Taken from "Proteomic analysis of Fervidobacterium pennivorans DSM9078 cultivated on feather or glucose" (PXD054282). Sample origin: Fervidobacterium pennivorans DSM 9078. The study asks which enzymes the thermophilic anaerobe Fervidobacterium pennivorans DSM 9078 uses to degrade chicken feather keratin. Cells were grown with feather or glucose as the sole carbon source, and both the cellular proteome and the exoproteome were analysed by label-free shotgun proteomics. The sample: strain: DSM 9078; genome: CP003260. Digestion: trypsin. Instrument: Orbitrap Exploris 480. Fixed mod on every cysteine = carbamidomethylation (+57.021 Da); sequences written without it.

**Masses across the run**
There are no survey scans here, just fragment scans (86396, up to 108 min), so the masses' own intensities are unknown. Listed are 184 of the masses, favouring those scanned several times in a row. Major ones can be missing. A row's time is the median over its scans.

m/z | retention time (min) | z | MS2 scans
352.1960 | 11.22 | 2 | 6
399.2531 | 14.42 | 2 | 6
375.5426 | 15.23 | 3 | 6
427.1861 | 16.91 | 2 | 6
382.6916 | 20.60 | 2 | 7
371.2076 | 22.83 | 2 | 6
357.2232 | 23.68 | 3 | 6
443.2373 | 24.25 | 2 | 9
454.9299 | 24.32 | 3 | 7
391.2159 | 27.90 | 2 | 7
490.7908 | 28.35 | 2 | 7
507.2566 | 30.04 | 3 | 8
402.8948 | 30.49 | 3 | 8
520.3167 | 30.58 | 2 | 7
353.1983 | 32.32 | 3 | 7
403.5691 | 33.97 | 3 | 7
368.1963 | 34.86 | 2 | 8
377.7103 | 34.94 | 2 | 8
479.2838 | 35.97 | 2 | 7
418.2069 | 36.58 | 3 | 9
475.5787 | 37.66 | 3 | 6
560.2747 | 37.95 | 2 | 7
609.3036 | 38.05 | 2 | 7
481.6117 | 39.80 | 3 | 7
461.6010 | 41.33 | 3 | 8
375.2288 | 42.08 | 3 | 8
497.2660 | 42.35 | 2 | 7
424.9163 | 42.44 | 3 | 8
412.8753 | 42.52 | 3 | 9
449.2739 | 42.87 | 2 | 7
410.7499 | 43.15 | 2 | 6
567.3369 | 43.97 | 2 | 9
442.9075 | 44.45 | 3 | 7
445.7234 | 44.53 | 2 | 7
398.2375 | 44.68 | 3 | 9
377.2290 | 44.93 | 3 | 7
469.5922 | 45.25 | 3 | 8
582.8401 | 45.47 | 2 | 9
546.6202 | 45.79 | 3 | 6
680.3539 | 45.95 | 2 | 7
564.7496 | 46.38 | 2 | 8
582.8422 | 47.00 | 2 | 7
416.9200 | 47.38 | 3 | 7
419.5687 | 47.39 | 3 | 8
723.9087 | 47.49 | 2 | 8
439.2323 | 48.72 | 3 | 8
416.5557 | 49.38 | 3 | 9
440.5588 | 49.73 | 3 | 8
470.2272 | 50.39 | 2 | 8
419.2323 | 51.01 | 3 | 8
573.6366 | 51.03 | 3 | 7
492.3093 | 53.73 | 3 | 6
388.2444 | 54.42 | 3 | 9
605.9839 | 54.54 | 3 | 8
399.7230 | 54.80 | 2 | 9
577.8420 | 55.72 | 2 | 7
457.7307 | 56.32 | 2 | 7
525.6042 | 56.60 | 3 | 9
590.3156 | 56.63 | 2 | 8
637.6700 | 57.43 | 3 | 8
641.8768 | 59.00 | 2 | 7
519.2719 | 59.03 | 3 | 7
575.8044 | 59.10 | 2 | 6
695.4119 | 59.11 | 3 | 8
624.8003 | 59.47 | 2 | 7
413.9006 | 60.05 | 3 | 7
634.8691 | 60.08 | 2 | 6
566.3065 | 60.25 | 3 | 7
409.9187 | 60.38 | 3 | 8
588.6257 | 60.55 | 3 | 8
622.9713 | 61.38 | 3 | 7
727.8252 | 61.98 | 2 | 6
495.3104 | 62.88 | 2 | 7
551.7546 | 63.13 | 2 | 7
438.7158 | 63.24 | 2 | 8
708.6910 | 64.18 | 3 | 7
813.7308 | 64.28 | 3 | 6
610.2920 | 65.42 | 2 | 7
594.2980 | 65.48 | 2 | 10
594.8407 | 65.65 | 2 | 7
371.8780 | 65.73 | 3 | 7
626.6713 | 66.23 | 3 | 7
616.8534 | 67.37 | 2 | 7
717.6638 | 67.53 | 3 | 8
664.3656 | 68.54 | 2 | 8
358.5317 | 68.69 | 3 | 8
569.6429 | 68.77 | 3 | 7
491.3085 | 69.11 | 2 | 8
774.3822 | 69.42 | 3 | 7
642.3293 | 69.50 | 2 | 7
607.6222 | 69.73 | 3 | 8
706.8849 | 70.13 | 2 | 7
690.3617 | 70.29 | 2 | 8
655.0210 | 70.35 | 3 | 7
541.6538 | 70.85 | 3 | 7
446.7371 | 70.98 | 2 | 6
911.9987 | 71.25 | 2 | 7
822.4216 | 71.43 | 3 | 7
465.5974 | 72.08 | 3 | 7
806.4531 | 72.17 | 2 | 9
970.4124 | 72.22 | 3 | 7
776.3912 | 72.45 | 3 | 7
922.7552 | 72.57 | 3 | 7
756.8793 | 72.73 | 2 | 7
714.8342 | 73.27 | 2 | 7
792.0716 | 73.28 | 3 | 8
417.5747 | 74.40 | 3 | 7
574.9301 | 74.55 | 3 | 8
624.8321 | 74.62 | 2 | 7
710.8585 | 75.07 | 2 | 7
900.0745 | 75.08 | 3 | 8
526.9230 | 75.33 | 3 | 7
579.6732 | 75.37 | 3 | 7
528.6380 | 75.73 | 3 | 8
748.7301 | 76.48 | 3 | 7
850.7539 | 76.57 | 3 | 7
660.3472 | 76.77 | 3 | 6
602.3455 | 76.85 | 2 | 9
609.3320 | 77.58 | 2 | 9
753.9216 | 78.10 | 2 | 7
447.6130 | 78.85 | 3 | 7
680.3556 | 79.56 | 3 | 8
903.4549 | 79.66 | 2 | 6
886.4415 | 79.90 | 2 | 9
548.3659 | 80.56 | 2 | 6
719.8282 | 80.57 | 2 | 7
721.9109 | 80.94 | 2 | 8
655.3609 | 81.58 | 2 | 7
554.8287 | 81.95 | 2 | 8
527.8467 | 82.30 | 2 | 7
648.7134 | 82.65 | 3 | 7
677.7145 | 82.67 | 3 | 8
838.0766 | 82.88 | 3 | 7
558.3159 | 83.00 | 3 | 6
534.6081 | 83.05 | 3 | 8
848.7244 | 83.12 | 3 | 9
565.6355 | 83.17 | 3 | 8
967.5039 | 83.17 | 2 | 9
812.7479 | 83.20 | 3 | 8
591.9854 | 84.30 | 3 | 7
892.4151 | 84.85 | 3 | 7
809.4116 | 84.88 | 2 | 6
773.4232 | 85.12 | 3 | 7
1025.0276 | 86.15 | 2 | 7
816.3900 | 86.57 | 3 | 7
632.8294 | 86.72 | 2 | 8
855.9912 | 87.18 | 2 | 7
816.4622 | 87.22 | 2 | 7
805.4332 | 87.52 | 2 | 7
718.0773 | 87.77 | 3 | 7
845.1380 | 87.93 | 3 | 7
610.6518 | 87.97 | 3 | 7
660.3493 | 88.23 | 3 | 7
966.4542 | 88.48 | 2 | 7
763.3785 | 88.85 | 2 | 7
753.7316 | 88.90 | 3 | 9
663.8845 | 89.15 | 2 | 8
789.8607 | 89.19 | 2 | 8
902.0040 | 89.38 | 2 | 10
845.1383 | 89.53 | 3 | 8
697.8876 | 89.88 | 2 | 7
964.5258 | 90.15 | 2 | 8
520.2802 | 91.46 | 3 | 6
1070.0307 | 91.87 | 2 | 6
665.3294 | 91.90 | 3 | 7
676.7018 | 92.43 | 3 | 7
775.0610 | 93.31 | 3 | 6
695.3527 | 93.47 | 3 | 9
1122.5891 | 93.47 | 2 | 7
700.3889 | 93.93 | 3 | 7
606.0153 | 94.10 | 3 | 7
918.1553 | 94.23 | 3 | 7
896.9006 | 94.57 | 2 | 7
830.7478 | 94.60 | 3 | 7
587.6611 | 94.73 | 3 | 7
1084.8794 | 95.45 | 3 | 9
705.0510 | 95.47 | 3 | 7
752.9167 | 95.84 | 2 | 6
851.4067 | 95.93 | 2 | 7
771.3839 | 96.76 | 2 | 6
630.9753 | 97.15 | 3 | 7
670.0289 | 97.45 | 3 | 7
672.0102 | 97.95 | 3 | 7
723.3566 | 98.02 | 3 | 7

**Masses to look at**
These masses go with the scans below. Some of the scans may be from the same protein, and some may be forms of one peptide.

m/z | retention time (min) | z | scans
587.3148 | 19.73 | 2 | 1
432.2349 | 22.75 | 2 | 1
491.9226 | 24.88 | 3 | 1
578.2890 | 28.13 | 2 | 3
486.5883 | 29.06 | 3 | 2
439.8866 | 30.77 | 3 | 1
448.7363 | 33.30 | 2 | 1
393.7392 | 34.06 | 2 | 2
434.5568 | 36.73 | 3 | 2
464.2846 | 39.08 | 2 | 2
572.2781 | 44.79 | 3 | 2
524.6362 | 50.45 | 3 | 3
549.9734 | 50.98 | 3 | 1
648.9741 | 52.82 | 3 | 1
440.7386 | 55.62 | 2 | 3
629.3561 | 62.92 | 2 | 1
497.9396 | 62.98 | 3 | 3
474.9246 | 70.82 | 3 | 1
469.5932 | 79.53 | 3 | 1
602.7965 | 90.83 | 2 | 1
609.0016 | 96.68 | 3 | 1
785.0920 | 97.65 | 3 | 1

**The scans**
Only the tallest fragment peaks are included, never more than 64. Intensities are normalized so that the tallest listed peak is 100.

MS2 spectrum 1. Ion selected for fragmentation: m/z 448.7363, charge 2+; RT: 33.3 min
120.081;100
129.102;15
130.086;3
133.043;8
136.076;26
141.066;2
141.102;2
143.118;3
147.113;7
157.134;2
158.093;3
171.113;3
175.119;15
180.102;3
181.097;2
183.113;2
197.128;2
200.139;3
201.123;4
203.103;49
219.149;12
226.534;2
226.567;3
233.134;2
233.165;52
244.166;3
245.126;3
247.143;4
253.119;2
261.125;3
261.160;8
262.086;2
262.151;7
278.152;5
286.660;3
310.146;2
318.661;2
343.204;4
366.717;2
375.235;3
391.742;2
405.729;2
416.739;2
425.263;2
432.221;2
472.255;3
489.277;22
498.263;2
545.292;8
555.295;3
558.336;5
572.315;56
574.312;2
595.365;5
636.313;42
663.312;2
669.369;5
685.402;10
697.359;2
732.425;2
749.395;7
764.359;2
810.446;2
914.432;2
Marked peaks: 120.08 imm(F) | 158.09 y1-NH3+ | 175.12 y1+ | 183.11 internal LS-H2O | 201.12 internal LS | 233.13 internal IM[Oxidation]-CO | 233.17 a2+ | 245.13 y2-NH3+ | 261.13 internal IM[Oxidation] | 261.16 b2+ | 262.09 internal M[Oxidation]N | 262.15 y2+ | 286.66 y5-CH4SO++ | 310.15 y5-NH3++ | 318.66 y5++ | 375.24 y3+ | 416.74 parent-CH4SO++ | 472.26 y4-NH3+ | 489.28 y4+ | 572.32 y5-CH4SO+ | 636.31 y5+ | 685.40 y6-CH4SO+ | 749.40 y6+
Ranking:
1. FIM[Oxidation]NLSR	99%
Protein: Alanine--tRNA ligase (alaS, H9U9P0)

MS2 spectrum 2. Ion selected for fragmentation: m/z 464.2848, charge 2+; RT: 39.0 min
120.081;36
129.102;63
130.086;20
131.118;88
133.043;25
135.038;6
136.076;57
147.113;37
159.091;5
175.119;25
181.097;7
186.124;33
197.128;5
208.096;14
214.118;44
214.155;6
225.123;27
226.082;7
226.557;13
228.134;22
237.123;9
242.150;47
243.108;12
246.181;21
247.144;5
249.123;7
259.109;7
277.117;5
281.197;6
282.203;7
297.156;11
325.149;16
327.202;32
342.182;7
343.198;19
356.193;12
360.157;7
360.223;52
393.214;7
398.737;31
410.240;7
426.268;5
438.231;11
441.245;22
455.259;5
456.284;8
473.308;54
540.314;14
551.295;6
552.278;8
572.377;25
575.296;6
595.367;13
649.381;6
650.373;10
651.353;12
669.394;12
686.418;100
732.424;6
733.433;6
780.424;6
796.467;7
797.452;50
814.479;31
Marked peaks: 129.10 y1-H2O+ | 130.09 y1-NH3+ | 147.11 y1+ | 186.12 internal NV-CO | 214.12 internal NV | 214.16 a2+ | 225.12 b2-NH3+ | 228.13 internal LN | 242.15 b2+ | 243.11 internal QN | 246.18 y2+ | 327.20 internal NVL | 343.20 y3-NH3+ | 356.19 b3+ | 360.22 y3+ | 426.27 internal VLNV | 438.23 b4-NH3+ | 441.25 internal NVLN | 455.26 b4+ | 456.28 y4-NH3+ | 473.31 y4+ | 572.38 y5+ | 669.39 y6-NH3+ | 686.42 y6+ | 797.45 y7-NH3+ | 814.48 y7+
Ranking:
1. IQNVLNVK	99%
Protein: Alanine--tRNA ligase (alaS, H9U9P0)

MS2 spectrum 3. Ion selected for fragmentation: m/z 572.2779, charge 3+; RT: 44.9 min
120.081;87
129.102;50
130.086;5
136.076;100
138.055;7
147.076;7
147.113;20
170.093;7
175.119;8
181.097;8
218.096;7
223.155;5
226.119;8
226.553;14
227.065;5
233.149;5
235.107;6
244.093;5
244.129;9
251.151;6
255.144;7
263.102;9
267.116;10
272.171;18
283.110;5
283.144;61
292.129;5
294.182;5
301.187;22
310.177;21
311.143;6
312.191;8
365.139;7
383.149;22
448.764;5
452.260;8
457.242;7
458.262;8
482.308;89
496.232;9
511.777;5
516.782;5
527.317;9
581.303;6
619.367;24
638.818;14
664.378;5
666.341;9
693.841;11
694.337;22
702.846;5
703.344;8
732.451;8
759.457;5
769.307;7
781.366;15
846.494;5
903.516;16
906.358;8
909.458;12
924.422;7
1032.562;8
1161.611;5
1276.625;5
Marked peaks: 120.08 imm(F) | 136.08 imm(Y) | 175.12 y1+ | 223.16 internal LH-CO | 244.09 internal QD | 251.15 internal LH | 255.14 y2-NH3+ | 272.17 y2+ | 283.14 a2+ | 292.13 internal YQ | 452.26 y8++ | 482.31 y4+ | 516.78 y9++ | 581.30 y10++ | 619.37 y5+ | 638.82 y11++ | 693.84 y12-H2O++ | 694.34 y12-NH3++ | 702.85 y12++ | 703.34 y12++ isotope | 732.45 y6+ | 846.49 y7+ | 903.52 y8+ | 1032.56 y9+ | 1276.63 y11+
Ranking:
1. FYQDEEGNLHPLPR	99%
Protein: Alanine--tRNA ligase (alaS, H9U9P0)

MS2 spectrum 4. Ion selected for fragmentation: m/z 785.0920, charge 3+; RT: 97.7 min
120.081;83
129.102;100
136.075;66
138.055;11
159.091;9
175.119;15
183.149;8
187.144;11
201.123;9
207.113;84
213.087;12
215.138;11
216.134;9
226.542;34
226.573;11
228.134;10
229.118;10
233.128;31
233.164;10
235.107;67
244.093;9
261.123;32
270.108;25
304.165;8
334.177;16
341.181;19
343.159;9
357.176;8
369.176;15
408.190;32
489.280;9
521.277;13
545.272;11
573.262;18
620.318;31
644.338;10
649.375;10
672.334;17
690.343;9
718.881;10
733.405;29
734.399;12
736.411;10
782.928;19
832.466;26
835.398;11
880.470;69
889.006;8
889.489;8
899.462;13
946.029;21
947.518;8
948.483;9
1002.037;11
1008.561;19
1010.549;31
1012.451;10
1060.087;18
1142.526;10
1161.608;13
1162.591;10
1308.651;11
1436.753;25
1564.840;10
Marked peaks: 120.08 imm(F) | 175.12 y1+ | 201.12 internal LS | 207.11 a2+ | 228.13 internal NI | 229.12 internal VE | 235.11 b2+ | 244.09 internal EN | 334.18 b3+ | 343.16 internal VEN | 357.18 internal ENI | 489.28 y4+ | 620.32 y5+ | 672.33 b6-H2O+ | 690.34 b6+ | 718.88 y12++ | 733.41 y6+ | 782.93 y13++ | 832.47 y14++ | 880.47 y7+ | 889.01 y15++ | 946.03 y16++ | 1002.04 y17-NH3++ | 1008.56 y8+ | 1010.55 y17++ | 1060.09 y18++ | 1436.75 y12+ | 1564.84 y13+
Ranking:
1. SFVENIVKGEELKFIMNLSR	99%
Protein: Alanine--tRNA ligase (alaS, H9U9P0)

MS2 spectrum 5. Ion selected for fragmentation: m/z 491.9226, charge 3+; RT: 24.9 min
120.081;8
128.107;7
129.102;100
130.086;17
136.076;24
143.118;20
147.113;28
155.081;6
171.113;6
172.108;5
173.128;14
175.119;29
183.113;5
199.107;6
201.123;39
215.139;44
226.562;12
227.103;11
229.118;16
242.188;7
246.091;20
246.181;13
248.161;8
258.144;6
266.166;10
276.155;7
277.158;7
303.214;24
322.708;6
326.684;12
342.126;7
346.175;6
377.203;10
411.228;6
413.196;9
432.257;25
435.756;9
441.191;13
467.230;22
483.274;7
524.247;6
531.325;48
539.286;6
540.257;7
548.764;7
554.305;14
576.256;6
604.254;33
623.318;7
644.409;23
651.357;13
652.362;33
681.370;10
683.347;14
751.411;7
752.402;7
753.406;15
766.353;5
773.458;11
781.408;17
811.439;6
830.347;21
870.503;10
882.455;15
Marked peaks: 136.08 imm(Y) | 175.12 y1+ | 266.17 y4++ | 303.21 y2+ | 322.71 y5++ | 342.13 b3+ | 413.20 a4+ | 432.26 y3+ | 435.76 y7++ | 441.19 b4+ | 531.33 y4+ | 540.26 b5-CH4SO+ | 576.26 a5+ | 604.25 b5+ | 644.41 y5+ | 766.35 b7-CH4SO+ | 773.46 y6+ | 830.35 b7+ | 870.50 y7+
Ranking:
1. M[Oxidation]GHVYPEIVEKR	99%
Protein: Alanine--tRNA ligase (alaS, H9U9P0)

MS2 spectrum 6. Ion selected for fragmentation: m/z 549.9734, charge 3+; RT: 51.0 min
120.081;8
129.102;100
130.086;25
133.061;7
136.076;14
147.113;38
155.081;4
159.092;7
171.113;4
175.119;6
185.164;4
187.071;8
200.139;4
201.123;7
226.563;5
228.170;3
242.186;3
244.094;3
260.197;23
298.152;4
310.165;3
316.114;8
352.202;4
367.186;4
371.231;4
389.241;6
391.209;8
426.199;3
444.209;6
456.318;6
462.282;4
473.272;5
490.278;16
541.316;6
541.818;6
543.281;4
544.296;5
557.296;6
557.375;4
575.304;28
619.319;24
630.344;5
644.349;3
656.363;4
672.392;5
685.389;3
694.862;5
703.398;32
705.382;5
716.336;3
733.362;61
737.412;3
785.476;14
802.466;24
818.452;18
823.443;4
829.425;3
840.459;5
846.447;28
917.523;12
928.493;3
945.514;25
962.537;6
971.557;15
Marked peaks: 120.08 imm(F) | 129.10 y1-H2O+ | 130.09 y1-NH3+ | 147.11 y1+ | 187.07 internal GE | 228.17 internal VK | 242.19 y2-H2O+ | 244.09 internal EN | 260.20 y2+ | 310.17 b5++ | 316.11 internal GEE | 352.20 y6++ | 367.19 b6++ | 371.23 y3-H2O+ | 389.24 y3+ | 391.21 b3+ | 444.21 internal KGEE | 462.28 a4+ | 490.28 b4+ | 544.30 parent-NH3+++ | 557.30 y5-H2O+ | 575.30 y5+ | 619.32 b5+ | 630.34 b11++ | 685.39 y6-H2O+ | 694.86 b12++ | 703.40 y6+ | 716.34 b6-NH3+ | 733.36 b6+ | 802.47 y7+ | 818.45 a7+ | 829.43 b7-NH3+ | 846.45 b7+ | 917.52 a8+ | 928.49 b8-NH3+ | 945.51 b8+
Ranking:
1. RSFVENIVKGEELK	99%
Protein: Alanine--tRNA ligase (alaS, H9U9P0)

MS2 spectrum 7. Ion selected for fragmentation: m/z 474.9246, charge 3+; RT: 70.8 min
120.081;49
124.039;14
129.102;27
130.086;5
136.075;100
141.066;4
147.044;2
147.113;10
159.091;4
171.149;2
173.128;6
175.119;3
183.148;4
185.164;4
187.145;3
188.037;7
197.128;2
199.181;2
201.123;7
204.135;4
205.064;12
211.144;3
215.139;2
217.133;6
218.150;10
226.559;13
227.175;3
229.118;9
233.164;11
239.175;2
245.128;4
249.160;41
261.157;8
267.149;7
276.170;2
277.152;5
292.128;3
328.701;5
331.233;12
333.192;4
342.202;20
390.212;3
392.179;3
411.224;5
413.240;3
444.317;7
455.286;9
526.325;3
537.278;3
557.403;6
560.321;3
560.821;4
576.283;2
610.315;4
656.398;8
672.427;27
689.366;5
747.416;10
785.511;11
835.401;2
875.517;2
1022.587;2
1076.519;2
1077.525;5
Marked peaks: 120.08 imm(F) | 129.10 y1-H2O+ | 130.09 y1-NH3+ | 141.07 b2-CH4SO+ | 147.11 y1+ | 159.09 imm(W) | 204.14 y2+ | 205.06 b2+ | 390.21 y3+ | 537.28 y4+ | 560.32 y9++ | 560.82 y9++ isotope | 610.32 b10++ | 747.42 y6+ | 875.52 y7+ | 1022.59 y8+
Ranking:
1. GM[Oxidation]VPFKPIFWGK	98%
Protein: Alanine--tRNA ligase (alaS, H9U9P0)

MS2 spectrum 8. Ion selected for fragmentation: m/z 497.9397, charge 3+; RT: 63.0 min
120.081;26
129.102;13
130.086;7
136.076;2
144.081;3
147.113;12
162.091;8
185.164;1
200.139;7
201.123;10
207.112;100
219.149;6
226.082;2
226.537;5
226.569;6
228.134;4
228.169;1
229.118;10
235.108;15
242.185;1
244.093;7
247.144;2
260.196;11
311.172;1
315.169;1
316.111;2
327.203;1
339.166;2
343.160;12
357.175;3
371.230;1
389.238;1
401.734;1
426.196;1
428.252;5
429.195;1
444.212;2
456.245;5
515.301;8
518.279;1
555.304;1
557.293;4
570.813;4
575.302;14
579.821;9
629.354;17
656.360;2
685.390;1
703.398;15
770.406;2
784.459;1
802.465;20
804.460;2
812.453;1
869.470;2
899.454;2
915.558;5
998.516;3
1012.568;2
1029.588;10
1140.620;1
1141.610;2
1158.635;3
Compared with scan 6, the neutral mass is about 156.10 Da lighter. Shared peaks include scan 6's y1+, y2+, y3+, y5+, y6+ and y7+. Shifted by that mass: that scan's b3+ to 235.11 (b2+ here).
Marked peaks: 120.08 imm(F) | 129.10 y1-H2O+ | 130.09 y1-NH3+ | 147.11 y1+ | 200.14 internal NI-CO | 201.12 internal VE-CO | 207.11 a2+ | 219.15 internal FV-CO | 226.08 internal EN-H2O | 228.13 internal NI | 228.17 internal VK | 229.12 internal VE | 235.11 b2+ | 242.19 y2-H2O+ | 244.09 internal EN | 247.14 internal FV | 260.20 y2+ | 316.11 internal GEE | 327.20 internal NIV | 339.17 internal ENI-H2O | 343.16 internal VEN | 357.18 internal ENI | 371.23 y3-H2O+ | 389.24 y3+ | 401.73 y7++ | 429.20 internal GEEL | 456.25 internal VENI | 515.30 y9++ | 518.28 y4+ | 557.29 y5-H2O+ | 570.81 y10-H2O++ | 575.30 y5+ | 579.82 y10++ | 629.35 y11++ | 685.39 y6-H2O+ | 703.40 y6+ | 784.46 y7-H2O+ | 802.47 y7+ | 915.56 y8+ | 1012.57 y9-NH3+ | 1029.59 y9+ | 1140.62 y10-H2O+ | 1141.61 y10-NH3+ | 1158.64 y10+
Ranking:
1. SFVENIVKGEELK	99%
Protein: Alanine--tRNA ligase (alaS, H9U9P0)

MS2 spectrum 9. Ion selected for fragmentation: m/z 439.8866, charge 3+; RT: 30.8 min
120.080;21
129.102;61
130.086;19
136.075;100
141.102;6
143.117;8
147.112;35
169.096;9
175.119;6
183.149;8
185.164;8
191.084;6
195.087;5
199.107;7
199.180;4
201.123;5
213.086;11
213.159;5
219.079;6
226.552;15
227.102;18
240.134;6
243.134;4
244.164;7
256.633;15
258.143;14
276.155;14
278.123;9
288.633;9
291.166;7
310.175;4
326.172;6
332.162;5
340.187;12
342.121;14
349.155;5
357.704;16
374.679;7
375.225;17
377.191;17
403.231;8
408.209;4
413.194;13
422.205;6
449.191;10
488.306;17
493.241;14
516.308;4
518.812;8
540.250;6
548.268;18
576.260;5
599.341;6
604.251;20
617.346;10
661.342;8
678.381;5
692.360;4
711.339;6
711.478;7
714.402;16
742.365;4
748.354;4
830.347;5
Against scan 5, the neutral mass is about 156.11 Da lighter. Shared peaks include that scan's b3+, b5+ and b7+. Shifted by that mass: that scan's y3+ to 276.16 (y2+ here), y4+ to 375.23 (y3+ here), y5+ to 488.31 (y4+ here), y6+ to 617.35 (y5+ here), y7+ to 714.40 (y6+ here).
Marked peaks: 129.10 y1-H2O+ | 130.09 y1-NH3+ | 136.08 imm(Y) | 147.11 y1+ | 258.14 y2-H2O+ | 276.16 y2+ | 278.12 b3-CH4SO+ | 340.19 internal PEI | 342.12 b3+ | 357.70 y6++ | 375.23 y3+ | 377.19 b4-CH4SO+ | 488.31 y4+ | 540.25 b5-CH4SO+ | 576.26 a5+ | 599.34 y5-H2O+ | 604.25 b5+ | 617.35 y5+ | 714.40 y6+ | 830.35 b7+
Ranking:
1. M[Oxidation]GHVYPEIVEK	99%
Protein: Alanine--tRNA ligase (alaS, H9U9P0)

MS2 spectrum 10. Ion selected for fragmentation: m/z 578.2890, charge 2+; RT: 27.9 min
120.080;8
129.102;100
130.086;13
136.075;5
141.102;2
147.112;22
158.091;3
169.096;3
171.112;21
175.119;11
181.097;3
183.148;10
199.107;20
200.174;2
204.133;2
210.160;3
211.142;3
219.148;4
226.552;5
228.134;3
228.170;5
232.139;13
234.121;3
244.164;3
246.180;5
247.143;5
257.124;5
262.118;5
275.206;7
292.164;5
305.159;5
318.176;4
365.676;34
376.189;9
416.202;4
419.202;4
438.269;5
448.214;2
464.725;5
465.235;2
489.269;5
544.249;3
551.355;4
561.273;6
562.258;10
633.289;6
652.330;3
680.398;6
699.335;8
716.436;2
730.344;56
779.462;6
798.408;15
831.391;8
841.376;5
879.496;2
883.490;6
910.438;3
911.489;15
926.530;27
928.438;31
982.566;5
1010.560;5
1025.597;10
Marked peaks: 158.09 y1-NH3+ | 175.12 y1+ | 228.13 b3+ | 232.14 y2+ | 365.68 y7++ | 416.20 y8++ | 448.21 y4+ | 464.73 y9++ | 544.25 y5-H2O+ | 562.26 y5+ | 633.29 y6+ | 730.34 y7+ | 831.39 y8+ | 910.44 y9-H2O+ | 928.44 y9+
Ranking:
1. GGIPTPANTDGR	99%
Protein: Alanine--tRNA ligase (alaS, H9U9P0)

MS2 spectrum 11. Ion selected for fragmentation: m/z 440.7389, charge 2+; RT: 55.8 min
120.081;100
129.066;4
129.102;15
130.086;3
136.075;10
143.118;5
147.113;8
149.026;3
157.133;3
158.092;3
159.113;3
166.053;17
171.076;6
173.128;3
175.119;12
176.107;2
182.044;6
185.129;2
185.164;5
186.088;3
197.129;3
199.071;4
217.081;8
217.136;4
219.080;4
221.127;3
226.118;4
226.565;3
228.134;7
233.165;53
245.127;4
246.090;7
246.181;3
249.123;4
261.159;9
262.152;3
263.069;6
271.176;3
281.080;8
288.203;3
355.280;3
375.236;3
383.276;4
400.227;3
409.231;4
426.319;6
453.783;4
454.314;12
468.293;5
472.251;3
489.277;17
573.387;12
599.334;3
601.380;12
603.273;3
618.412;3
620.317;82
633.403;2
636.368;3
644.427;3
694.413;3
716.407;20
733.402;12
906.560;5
Against scan 1, this peptide measures about 15.99 Da lighter. The peaks in common include scan 1's b2+, y1+, y2+, y3+ and y4+. Moved by the same mass: that scan's y5+ to 620.32, y6+ to 733.40.
Marked peaks: 120.08 imm(F) | 158.09 y1-NH3+ | 175.12 y1+ | 228.13 internal NL | 233.17 a2+ | 245.13 y2-NH3+ | 246.09 internal MN | 261.16 b2+ | 262.15 y2+ | 375.24 y3+ | 472.25 y4-NH3+ | 489.28 y4+ | 620.32 y5+ | 733.40 y6+
Ranking:
1. FIMNLSR	99%
Protein: Alanine--tRNA ligase (alaS, H9U9P0)

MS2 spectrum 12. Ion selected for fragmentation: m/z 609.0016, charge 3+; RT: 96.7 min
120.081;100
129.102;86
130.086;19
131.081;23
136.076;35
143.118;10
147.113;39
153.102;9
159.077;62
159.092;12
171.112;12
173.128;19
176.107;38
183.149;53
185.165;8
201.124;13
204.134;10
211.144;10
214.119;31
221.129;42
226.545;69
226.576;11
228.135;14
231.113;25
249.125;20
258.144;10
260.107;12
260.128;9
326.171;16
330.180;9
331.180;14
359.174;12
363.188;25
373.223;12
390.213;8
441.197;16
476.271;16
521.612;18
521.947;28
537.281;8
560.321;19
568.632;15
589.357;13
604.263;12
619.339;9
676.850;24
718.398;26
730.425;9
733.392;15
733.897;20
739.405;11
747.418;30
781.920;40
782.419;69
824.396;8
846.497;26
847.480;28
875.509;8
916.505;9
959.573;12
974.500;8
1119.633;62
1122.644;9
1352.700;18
Against scan 7, this peptide measures about 402.23 Da heavier. The peaks in common include scan 7's y1+, y2+, y3+, y4+, y6+, y7+ and y9++.
Marked peaks: 120.08 imm(F) | 129.10 y1-H2O+ | 130.09 y1-NH3+ | 147.11 y1+ | 159.09 imm(W) | 204.13 y2+ | 221.13 a2+ | 228.14 internal VAG | 231.11 b2-H2O+ | 249.13 b2+ | 260.11 internal AGM | 330.18 b3-H2O+ | 359.17 internal VAGM | 373.22 internal PFK | 390.21 y3+ | 537.28 y4+ | 560.32 y9++ | 718.40 b13++ | 730.43 internal PFKPIF | 739.41 y13++ | 747.42 y6+ | 875.51 y7+ | 1119.63 y9+
Ranking:
1. FTVAGMVPFKPIFWGK	99%
Protein: Alanine--tRNA ligase (alaS, H9U9P0)

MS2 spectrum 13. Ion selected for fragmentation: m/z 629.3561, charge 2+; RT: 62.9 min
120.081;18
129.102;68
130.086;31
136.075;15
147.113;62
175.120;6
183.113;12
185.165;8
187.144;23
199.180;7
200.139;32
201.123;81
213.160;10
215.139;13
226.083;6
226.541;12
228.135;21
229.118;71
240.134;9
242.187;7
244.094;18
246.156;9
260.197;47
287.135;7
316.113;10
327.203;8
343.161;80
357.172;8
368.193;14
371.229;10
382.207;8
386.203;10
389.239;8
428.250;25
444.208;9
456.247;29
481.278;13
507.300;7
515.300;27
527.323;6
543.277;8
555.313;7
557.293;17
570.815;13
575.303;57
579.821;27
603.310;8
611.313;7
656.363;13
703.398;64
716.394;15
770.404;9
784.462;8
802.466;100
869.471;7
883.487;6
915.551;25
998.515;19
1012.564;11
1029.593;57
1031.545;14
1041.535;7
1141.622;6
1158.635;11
Relative to scan 8, the neutral mass is about 234.10 Da lighter. Recurring here: scan 8's y5+, y6+, y7+, y8+, y9+, y9++, y10+ and y10++.
Marked peaks: 129.10 y1-H2O+ | 130.09 y1-NH3+ | 147.11 y1+ | 185.17 internal IV-CO | 200.14 internal NI-CO | 201.12 a2+ | 213.16 internal IV | 226.08 internal EN-H2O | 228.14 internal NI | 229.12 b2+ | 242.19 y2-H2O+ | 244.09 internal EN | 260.20 y2+ | 316.11 internal GEE | 327.20 internal NIV | 343.16 b3+ | 371.23 y3-H2O+ | 389.24 y3+ | 428.25 a4+ | 444.21 internal KGEE | 456.25 b4+ | 515.30 y9++ | 555.31 b5+ | 557.29 y5-H2O+ | 570.82 y10-H2O++ | 575.30 y5+ | 579.82 y10++ | 703.40 y6+ | 784.46 y7-H2O+ | 802.47 y7+ | 869.47 b8+ | 915.55 y8+ | 998.52 b9+ | 1012.56 y9-NH3+ | 1029.59 y9+ | 1158.64 y10+
Ranking:
1. VENIVKGEELK	99%
Protein: Alanine--tRNA ligase (alaS, H9U9P0)

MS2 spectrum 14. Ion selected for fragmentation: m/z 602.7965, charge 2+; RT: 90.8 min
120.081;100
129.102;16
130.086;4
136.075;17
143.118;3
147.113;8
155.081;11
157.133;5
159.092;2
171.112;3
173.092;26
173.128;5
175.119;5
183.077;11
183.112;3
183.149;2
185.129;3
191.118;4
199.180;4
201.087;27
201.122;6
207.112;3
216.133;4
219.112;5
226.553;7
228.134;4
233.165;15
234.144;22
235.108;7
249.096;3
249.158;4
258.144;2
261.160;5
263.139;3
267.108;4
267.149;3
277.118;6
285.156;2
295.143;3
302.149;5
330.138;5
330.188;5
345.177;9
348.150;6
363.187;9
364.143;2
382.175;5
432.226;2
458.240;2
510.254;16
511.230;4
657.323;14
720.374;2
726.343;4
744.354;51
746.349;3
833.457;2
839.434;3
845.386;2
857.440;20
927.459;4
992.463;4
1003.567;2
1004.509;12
Marked peaks: 120.08 imm(F) | 129.10 y1-H2O+ | 130.09 y1-NH3+ | 147.11 y1+ | 173.09 a2+ | 173.13 internal LS-CO | 183.08 b2-H2O+ | 183.11 internal LS-H2O | 191.12 internal AF-CO | 201.09 b2+ | 201.12 internal LS | 207.11 internal SF-CO | 216.13 y2-H2O+ | 219.11 internal AF | 233.17 internal FL-CO | 234.14 y2+ | 235.11 internal SF | 261.16 internal FL | 267.15 internal FF-CO | 277.12 internal FE | 295.14 internal FF | 345.18 y3-H2O+ | 363.19 y3+ | 382.18 internal SFF | 510.25 y4+ | 657.32 y5+ | 726.34 y6-H2O+ | 744.35 y6+ | 839.43 y7-H2O+ | 857.44 y7+ | 1004.51 y8+
Ranking:
1. EAFLSFFESK	99%
Protein: Alanine--tRNA ligase (alaS, H9U9P0)

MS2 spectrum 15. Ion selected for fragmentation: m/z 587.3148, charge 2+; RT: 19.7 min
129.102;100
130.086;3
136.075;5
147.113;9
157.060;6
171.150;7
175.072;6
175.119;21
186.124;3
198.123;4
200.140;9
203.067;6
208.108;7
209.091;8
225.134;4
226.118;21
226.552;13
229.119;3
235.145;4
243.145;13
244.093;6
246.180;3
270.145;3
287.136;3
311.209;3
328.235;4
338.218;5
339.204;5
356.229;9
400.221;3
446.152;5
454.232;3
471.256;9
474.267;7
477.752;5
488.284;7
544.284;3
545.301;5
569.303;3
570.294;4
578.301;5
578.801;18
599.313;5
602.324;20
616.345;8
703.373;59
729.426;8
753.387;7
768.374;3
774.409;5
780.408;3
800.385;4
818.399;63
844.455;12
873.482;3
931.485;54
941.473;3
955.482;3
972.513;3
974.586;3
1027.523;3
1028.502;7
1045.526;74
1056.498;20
Marked peaks: 175.12 y1+ | 225.13 b2-H2O+ | 226.12 b2-NH3+ | 229.12 internal ID | 243.15 b2+ | 287.14 y2-NH3+ | 328.24 a3+ | 338.22 b3-H2O+ | 339.20 b3-NH3+ | 356.23 b3+ | 400.22 y3-NH3+ | 454.23 b4-NH3+ | 471.26 b4+ | 474.27 y4+ | 545.30 y5+ | 578.80 parent-NH3++ | 602.32 y6+ | 703.37 y7+ | 800.39 y8-H2O+ | 818.40 y8+ | 931.49 y9+ | 1027.52 y10-H2O+ | 1028.50 y10-NH3+ | 1045.53 y10+
Ranking:
1. KNIDTGAGLER	99%
Protein: Alanine--tRNA ligase (alaS, H9U9P0)
Looks chimeric with: SDQDIQNQVK, 2+, precursor 587.79. Ions: 147.11 y1+ | 203.07 b2+ | 246.18 y2+ | 446.15 b4+ | 488.28 y4+ | 616.35 y5+ | 729.43 y6+ | 844.46 y7+ | 972.51 y8+

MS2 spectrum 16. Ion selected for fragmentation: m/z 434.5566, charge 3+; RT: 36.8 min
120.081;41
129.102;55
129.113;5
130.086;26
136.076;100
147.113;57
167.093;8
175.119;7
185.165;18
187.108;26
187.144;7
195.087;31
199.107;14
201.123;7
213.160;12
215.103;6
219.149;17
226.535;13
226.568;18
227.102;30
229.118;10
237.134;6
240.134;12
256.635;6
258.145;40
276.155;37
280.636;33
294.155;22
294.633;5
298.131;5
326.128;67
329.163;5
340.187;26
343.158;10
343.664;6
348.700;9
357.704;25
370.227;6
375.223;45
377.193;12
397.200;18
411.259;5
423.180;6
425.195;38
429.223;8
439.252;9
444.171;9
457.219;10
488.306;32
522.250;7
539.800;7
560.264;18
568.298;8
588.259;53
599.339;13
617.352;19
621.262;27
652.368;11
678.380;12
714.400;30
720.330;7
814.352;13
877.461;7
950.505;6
Relative to scan 9, the neutral mass is about 15.99 Da lighter. Shared peaks include scan 9's y1+, y2+, y3+, y4+, y5+, y6+ and y6++. Shifted by that mass: that scan's b3+ to 326.13, b5+ to 588.26, b7+ to 814.35.
Marked peaks: 129.10 y1-H2O+ | 130.09 y1-NH3+ | 136.08 imm(Y) | 147.11 y1+ | 167.09 internal GH-CO | 185.17 internal IV-CO | 195.09 internal GH | 199.11 internal PE-CO | 201.12 internal VE-CO | 213.16 internal IV | 227.10 internal PE | 229.12 internal VE | 237.13 internal HV | 258.15 y2-H2O+ | 276.16 y2+ | 294.16 internal GHV | 294.63 b5++ | 298.13 a3+ | 326.13 b3+ | 340.19 internal PEI | 343.16 b6++ | 348.70 y6-H2O++ | 357.70 y6++ | 375.22 y3+ | 397.20 a4+ | 425.20 b4+ | 439.25 internal PEIV | 457.22 internal GHVY | 488.31 y4+ | 560.26 a5+ | 568.30 internal PEIVE | 588.26 b5+ | 599.34 y5-H2O+ | 617.35 y5+ | 714.40 y6+ | 814.35 b7+ | 877.46 y7+
Ranking:
1. MGHVYPEIVEK	99%
Protein: Alanine--tRNA ligase (alaS, H9U9P0)

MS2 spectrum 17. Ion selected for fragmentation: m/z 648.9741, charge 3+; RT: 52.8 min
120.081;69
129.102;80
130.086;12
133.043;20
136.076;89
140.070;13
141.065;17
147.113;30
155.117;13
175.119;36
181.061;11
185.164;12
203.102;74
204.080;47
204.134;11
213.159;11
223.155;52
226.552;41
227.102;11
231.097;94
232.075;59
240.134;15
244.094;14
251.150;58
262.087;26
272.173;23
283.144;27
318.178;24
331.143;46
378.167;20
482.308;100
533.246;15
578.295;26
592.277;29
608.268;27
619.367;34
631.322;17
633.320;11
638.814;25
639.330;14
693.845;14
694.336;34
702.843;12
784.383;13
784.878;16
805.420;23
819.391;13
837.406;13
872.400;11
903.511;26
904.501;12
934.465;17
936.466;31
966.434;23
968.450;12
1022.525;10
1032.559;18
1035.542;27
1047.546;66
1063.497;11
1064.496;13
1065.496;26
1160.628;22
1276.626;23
Compared with scan 3, this peptide measures about 230.09 Da heavier. The peaks in common include scan 3's y2+, y4+, y5+, y8+, y9+, y11+, y11++ and y12++.
Marked peaks: 120.08 imm(F) | 136.08 imm(Y) | 175.12 y1+ | 203.10 a2+ | 231.10 b2+ | 272.17 y2+ | 378.17 b3+ | 482.31 y4+ | 619.37 y5+ | 638.81 y11++ | 693.85 y12-H2O++ | 694.34 y12-NH3++ | 702.84 y12++ | 784.38 y13++ | 784.88 y13++ isotope | 903.51 y8+ | 1032.56 y9+ | 1276.63 y11+
Ranking:
1. TEFYQDEEGNLHPLPR	99%
Protein: Alanine--tRNA ligase (alaS, H9U9P0)

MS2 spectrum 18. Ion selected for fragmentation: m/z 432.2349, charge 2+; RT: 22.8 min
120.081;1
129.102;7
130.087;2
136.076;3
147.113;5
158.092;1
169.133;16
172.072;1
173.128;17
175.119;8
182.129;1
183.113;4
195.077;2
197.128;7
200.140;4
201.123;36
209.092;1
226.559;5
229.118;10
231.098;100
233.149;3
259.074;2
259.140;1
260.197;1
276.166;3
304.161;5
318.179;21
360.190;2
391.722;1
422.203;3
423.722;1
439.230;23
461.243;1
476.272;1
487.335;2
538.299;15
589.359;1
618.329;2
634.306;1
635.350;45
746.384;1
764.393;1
Marked peaks: 136.08 imm(Y) | 158.09 y1-NH3+ | 169.13 internal PV-CO | 175.12 y1+ | 197.13 internal PV | 201.12 a2+ | 229.12 b2+ | 259.14 y2-NH3+ | 276.17 y2+ | 318.18 y5++ | 360.19 internal PVY | 422.20 y3-NH3+ | 423.72 parent-NH3++ | 439.23 y3+ | 538.30 y4+ | 618.33 y5-NH3+ | 635.35 y5+ | 746.38 y6-H2O+ | 764.39 y6+
Ranking:
1. VEPVYTR	99%
Protein: Alanine--tRNA ligase (alaS, H9U9P0)

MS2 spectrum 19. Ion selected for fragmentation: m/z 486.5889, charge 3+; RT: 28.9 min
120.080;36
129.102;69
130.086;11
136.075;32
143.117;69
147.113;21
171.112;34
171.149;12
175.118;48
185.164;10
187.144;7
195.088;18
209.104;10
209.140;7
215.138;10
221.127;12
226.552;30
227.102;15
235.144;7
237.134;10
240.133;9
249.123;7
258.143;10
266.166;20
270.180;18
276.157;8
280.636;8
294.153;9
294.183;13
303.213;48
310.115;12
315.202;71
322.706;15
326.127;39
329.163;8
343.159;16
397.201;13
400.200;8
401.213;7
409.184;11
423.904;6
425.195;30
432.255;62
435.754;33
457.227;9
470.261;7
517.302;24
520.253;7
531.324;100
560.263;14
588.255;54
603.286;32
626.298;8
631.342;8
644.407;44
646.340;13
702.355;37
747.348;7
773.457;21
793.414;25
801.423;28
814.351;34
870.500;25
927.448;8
Compared with scan 5, the neutral mass is about 16.00 Da lighter. Recurring here: scan 5's y2+, y3+, y4+, y4++, y5+, y5++, y7+ and y7++. Moved by the same mass: that scan's b3+ to 326.13, b4+ to 425.20, b5+ to 588.26, b7+ to 814.35.
Marked peaks: 136.08 imm(Y) | 175.12 y1+ | 195.09 internal GH | 209.14 internal HV-CO | 227.10 internal PE | 237.13 internal HV | 240.13 internal EK-H2O | 258.14 internal EK | 266.17 y4++ | 294.15 internal GHV | 303.21 y2+ | 322.71 y5++ | 326.13 b3+ | 343.16 b6++ | 397.20 a4+ | 423.90 y10+++ | 425.20 b4+ | 432.26 y3+ | 435.75 y7++ | 531.32 y4+ | 560.26 a5+ | 588.26 b5+ | 644.41 y5+ | 814.35 b7+ | 870.50 y7+
Ranking:
1. MGHVYPEIVEKR	99%
Protein: Alanine--tRNA ligase (alaS, H9U9P0)
Looks chimeric with: GIVVGHDFK, 2+, precursor 486.27. Ions: 147.11 y1+ | 171.11 b2+ | 270.18 b3+ | 603.29 y5+ | 702.36 y6+ | 801.42 y7+

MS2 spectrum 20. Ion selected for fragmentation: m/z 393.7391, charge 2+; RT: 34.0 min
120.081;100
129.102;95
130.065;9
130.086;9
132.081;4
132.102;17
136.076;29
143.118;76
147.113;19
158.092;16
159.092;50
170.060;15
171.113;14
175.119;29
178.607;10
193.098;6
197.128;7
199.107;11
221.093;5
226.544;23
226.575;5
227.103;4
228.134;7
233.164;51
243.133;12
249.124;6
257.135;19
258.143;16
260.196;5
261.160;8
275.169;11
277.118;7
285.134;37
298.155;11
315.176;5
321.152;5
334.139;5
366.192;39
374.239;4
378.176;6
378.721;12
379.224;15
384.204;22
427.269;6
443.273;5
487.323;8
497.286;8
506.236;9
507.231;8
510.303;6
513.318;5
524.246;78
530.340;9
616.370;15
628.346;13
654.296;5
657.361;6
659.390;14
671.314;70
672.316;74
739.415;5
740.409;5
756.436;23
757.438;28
Marked peaks: 129.10 y1-H2O+ | 130.09 y1-NH3+ | 143.12 a2+ | 147.11 y1+ | 171.11 b2+ | 258.14 y2-NH3+ | 275.17 y2+ | 374.24 y3+ | 487.32 y4+ | 616.37 y5+
Ranking:
1. GLELVQK	90%
Protein: Alanine--tRNA ligase (alaS, H9U9P0)

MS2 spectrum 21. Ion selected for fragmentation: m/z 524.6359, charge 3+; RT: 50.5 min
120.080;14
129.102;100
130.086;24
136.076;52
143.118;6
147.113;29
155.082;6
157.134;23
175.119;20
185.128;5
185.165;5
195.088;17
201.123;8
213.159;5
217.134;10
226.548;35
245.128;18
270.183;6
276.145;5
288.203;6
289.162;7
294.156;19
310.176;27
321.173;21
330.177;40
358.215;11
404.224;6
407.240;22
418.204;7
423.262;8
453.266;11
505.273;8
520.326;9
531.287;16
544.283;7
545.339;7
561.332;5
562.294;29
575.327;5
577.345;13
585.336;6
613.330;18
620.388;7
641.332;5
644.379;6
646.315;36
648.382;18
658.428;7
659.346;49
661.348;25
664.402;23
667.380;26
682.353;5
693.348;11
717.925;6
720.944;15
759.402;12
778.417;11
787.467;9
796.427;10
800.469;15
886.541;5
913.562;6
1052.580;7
Marked peaks: 120.08 imm(F) | 129.10 y1-H2O+ | 130.09 y1-NH3+ | 136.08 imm(Y) | 147.11 y1+ | 195.09 b2+ | 270.18 internal GVL | 276.15 b3-H2O+ | 294.16 b3+ | 310.18 y2+ | 358.22 internal PFL | 407.24 b4+ | 423.26 y3+ | 453.27 b9++ | 520.33 b5+ | 575.33 b11++ | 577.35 b6+ | 620.39 a7+ | 648.38 b7+ | 667.38 y5+ | 717.93 y13++ | 778.42 y6-H2O+ | 796.43 y6+ | 1052.58 y9+
Ranking:
1. HGVLLGAKEPFLYK	99%
Protein: Alanine--tRNA ligase (alaS, H9U9P0)
Looks chimeric with: GKVVM[Oxidation]LVGIPGTSAAR, 3+, precursor 524.64. Ions: 175.12 y1+ | 404.22 y4+ | 505.27 y5+ | 562.29 y6+ | 644.38 b6+ | 659.35 y7+ | 800.47 b8+

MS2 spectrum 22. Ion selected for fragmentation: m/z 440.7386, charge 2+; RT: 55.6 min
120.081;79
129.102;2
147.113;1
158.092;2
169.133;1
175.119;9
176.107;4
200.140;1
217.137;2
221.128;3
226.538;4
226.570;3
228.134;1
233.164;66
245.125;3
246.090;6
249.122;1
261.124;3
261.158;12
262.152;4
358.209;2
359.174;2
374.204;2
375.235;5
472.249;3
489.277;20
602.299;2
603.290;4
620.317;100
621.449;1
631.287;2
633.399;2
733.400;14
Same precursor as scan 11 and at about the same time. The peaks in common include that scan's b2+, y1+, y2+, y3+, y4+, y5+ and y6+.
Marked peaks: 120.08 imm(F) | 158.09 y1-NH3+ | 175.12 y1+ | 200.14 internal NL-CO | 228.13 internal NL | 233.16 a2+ | 245.13 y2-NH3+ | 246.09 internal MN | 261.16 b2+ | 262.15 y2+ | 358.21 y3-NH3+ | 359.17 internal IMN | 375.24 y3+ | 472.25 y4-NH3+ | 489.28 y4+ | 602.30 b5-NH3+ | 603.29 y5-NH3+ | 620.32 y5+ | 733.40 y6+
Ranking:
1. FIMNLSR	99%
Protein: Alanine--tRNA ligase (alaS, H9U9P0)

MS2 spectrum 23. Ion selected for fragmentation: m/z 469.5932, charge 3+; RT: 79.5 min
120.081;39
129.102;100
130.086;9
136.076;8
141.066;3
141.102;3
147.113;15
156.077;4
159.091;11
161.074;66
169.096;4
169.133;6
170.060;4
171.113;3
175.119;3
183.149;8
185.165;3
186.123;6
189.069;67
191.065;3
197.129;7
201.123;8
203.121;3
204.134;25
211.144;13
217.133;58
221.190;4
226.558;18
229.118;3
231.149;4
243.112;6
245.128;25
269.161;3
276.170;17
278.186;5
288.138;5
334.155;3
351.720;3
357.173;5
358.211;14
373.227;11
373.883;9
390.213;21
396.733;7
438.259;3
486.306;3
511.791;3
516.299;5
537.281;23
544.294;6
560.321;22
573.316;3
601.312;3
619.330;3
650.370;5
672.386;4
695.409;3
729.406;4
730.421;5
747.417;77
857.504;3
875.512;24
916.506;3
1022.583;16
Compared with scan 7, this peptide measures about 15.99 Da lighter. The peaks in common include that scan's y1+, y2+, y3+, y4+, y6+, y7+, y8+ and y9++. Moved by the same mass: that scan's b2+ to 189.07.
Marked peaks: 120.08 imm(F) | 129.10 y1-H2O+ | 130.09 y1-NH3+ | 147.11 y1+ | 159.09 imm(W) | 161.07 a2+ | 169.13 internal VP-CO | 183.15 internal PI-CO | 186.12 y2-H2O+ | 189.07 b2+ | 197.13 internal VP | 204.13 y2+ | 211.14 internal PI | 217.13 internal PF-CO | 245.13 internal PF | 276.17 internal FK | 288.14 b3+ | 334.16 internal FW | 358.21 internal PIF | 373.88 y9+++ | 390.21 y3+ | 438.26 y7++ | 486.31 internal FKPI | 511.79 y8++ | 537.28 y4+ | 544.29 internal PIFW | 560.32 y9++ | 601.31 internal PIFWG | 650.37 y5+ | 747.42 y6+ | 875.51 y7+ | 1022.58 y8+
Ranking:
1. GMVPFKPIFWGK	99%
Protein: Alanine--tRNA ligase (alaS, H9U9P0)

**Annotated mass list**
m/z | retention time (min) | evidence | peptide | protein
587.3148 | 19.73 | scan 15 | KNIDTGAGLER | alaS
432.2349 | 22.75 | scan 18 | VEPVYTR | alaS
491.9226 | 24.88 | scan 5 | M[Oxidation]GHVYPEIVEKR | alaS
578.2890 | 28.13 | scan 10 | GGIPTPANTDGR | alaS
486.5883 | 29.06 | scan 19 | MGHVYPEIVEKR | alaS
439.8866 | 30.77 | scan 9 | M[Oxidation]GHVYPEIVEK | alaS
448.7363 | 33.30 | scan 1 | FIM[Oxidation]NLSR | alaS
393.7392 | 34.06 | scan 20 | GLELVQK | alaS
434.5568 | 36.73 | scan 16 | MGHVYPEIVEK | alaS
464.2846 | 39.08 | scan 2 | IQNVLNVK | alaS
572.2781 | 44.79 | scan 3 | FYQDEEGNLHPLPR | alaS
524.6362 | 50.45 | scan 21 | HGVLLGAKEPFLYK | alaS
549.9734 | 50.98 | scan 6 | RSFVENIVKGEELK | alaS
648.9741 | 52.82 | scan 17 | TEFYQDEEGNLHPLPR | alaS
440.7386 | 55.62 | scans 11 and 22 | FIMNLSR | alaS
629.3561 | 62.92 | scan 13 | VENIVKGEELK | alaS
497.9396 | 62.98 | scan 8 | SFVENIVKGEELK | alaS
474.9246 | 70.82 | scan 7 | GM[Oxidation]VPFKPIFWGK | alaS
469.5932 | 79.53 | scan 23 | GMVPFKPIFWGK | alaS
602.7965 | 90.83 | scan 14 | EAFLSFFESK | alaS
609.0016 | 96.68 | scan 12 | FTVAGMVPFKPIFWGK | alaS
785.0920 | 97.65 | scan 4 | SFVENIVKGEELKFIMNLSR | alaS

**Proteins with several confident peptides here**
- Scans 1, 2, 3, 4, 5, 6, 7, 8, 9, 10, 11, 12, 13, 14, 15, 16, 17, 18, 19, 20, 21, 22 and 23: 18 peptides of Alanine--tRNA ligase (alaS, H9U9P0). These scans cover residues 11-20, 39-61, 185-196, 206-232, 256-263, 313-326 and 335-373 of its 867 residues.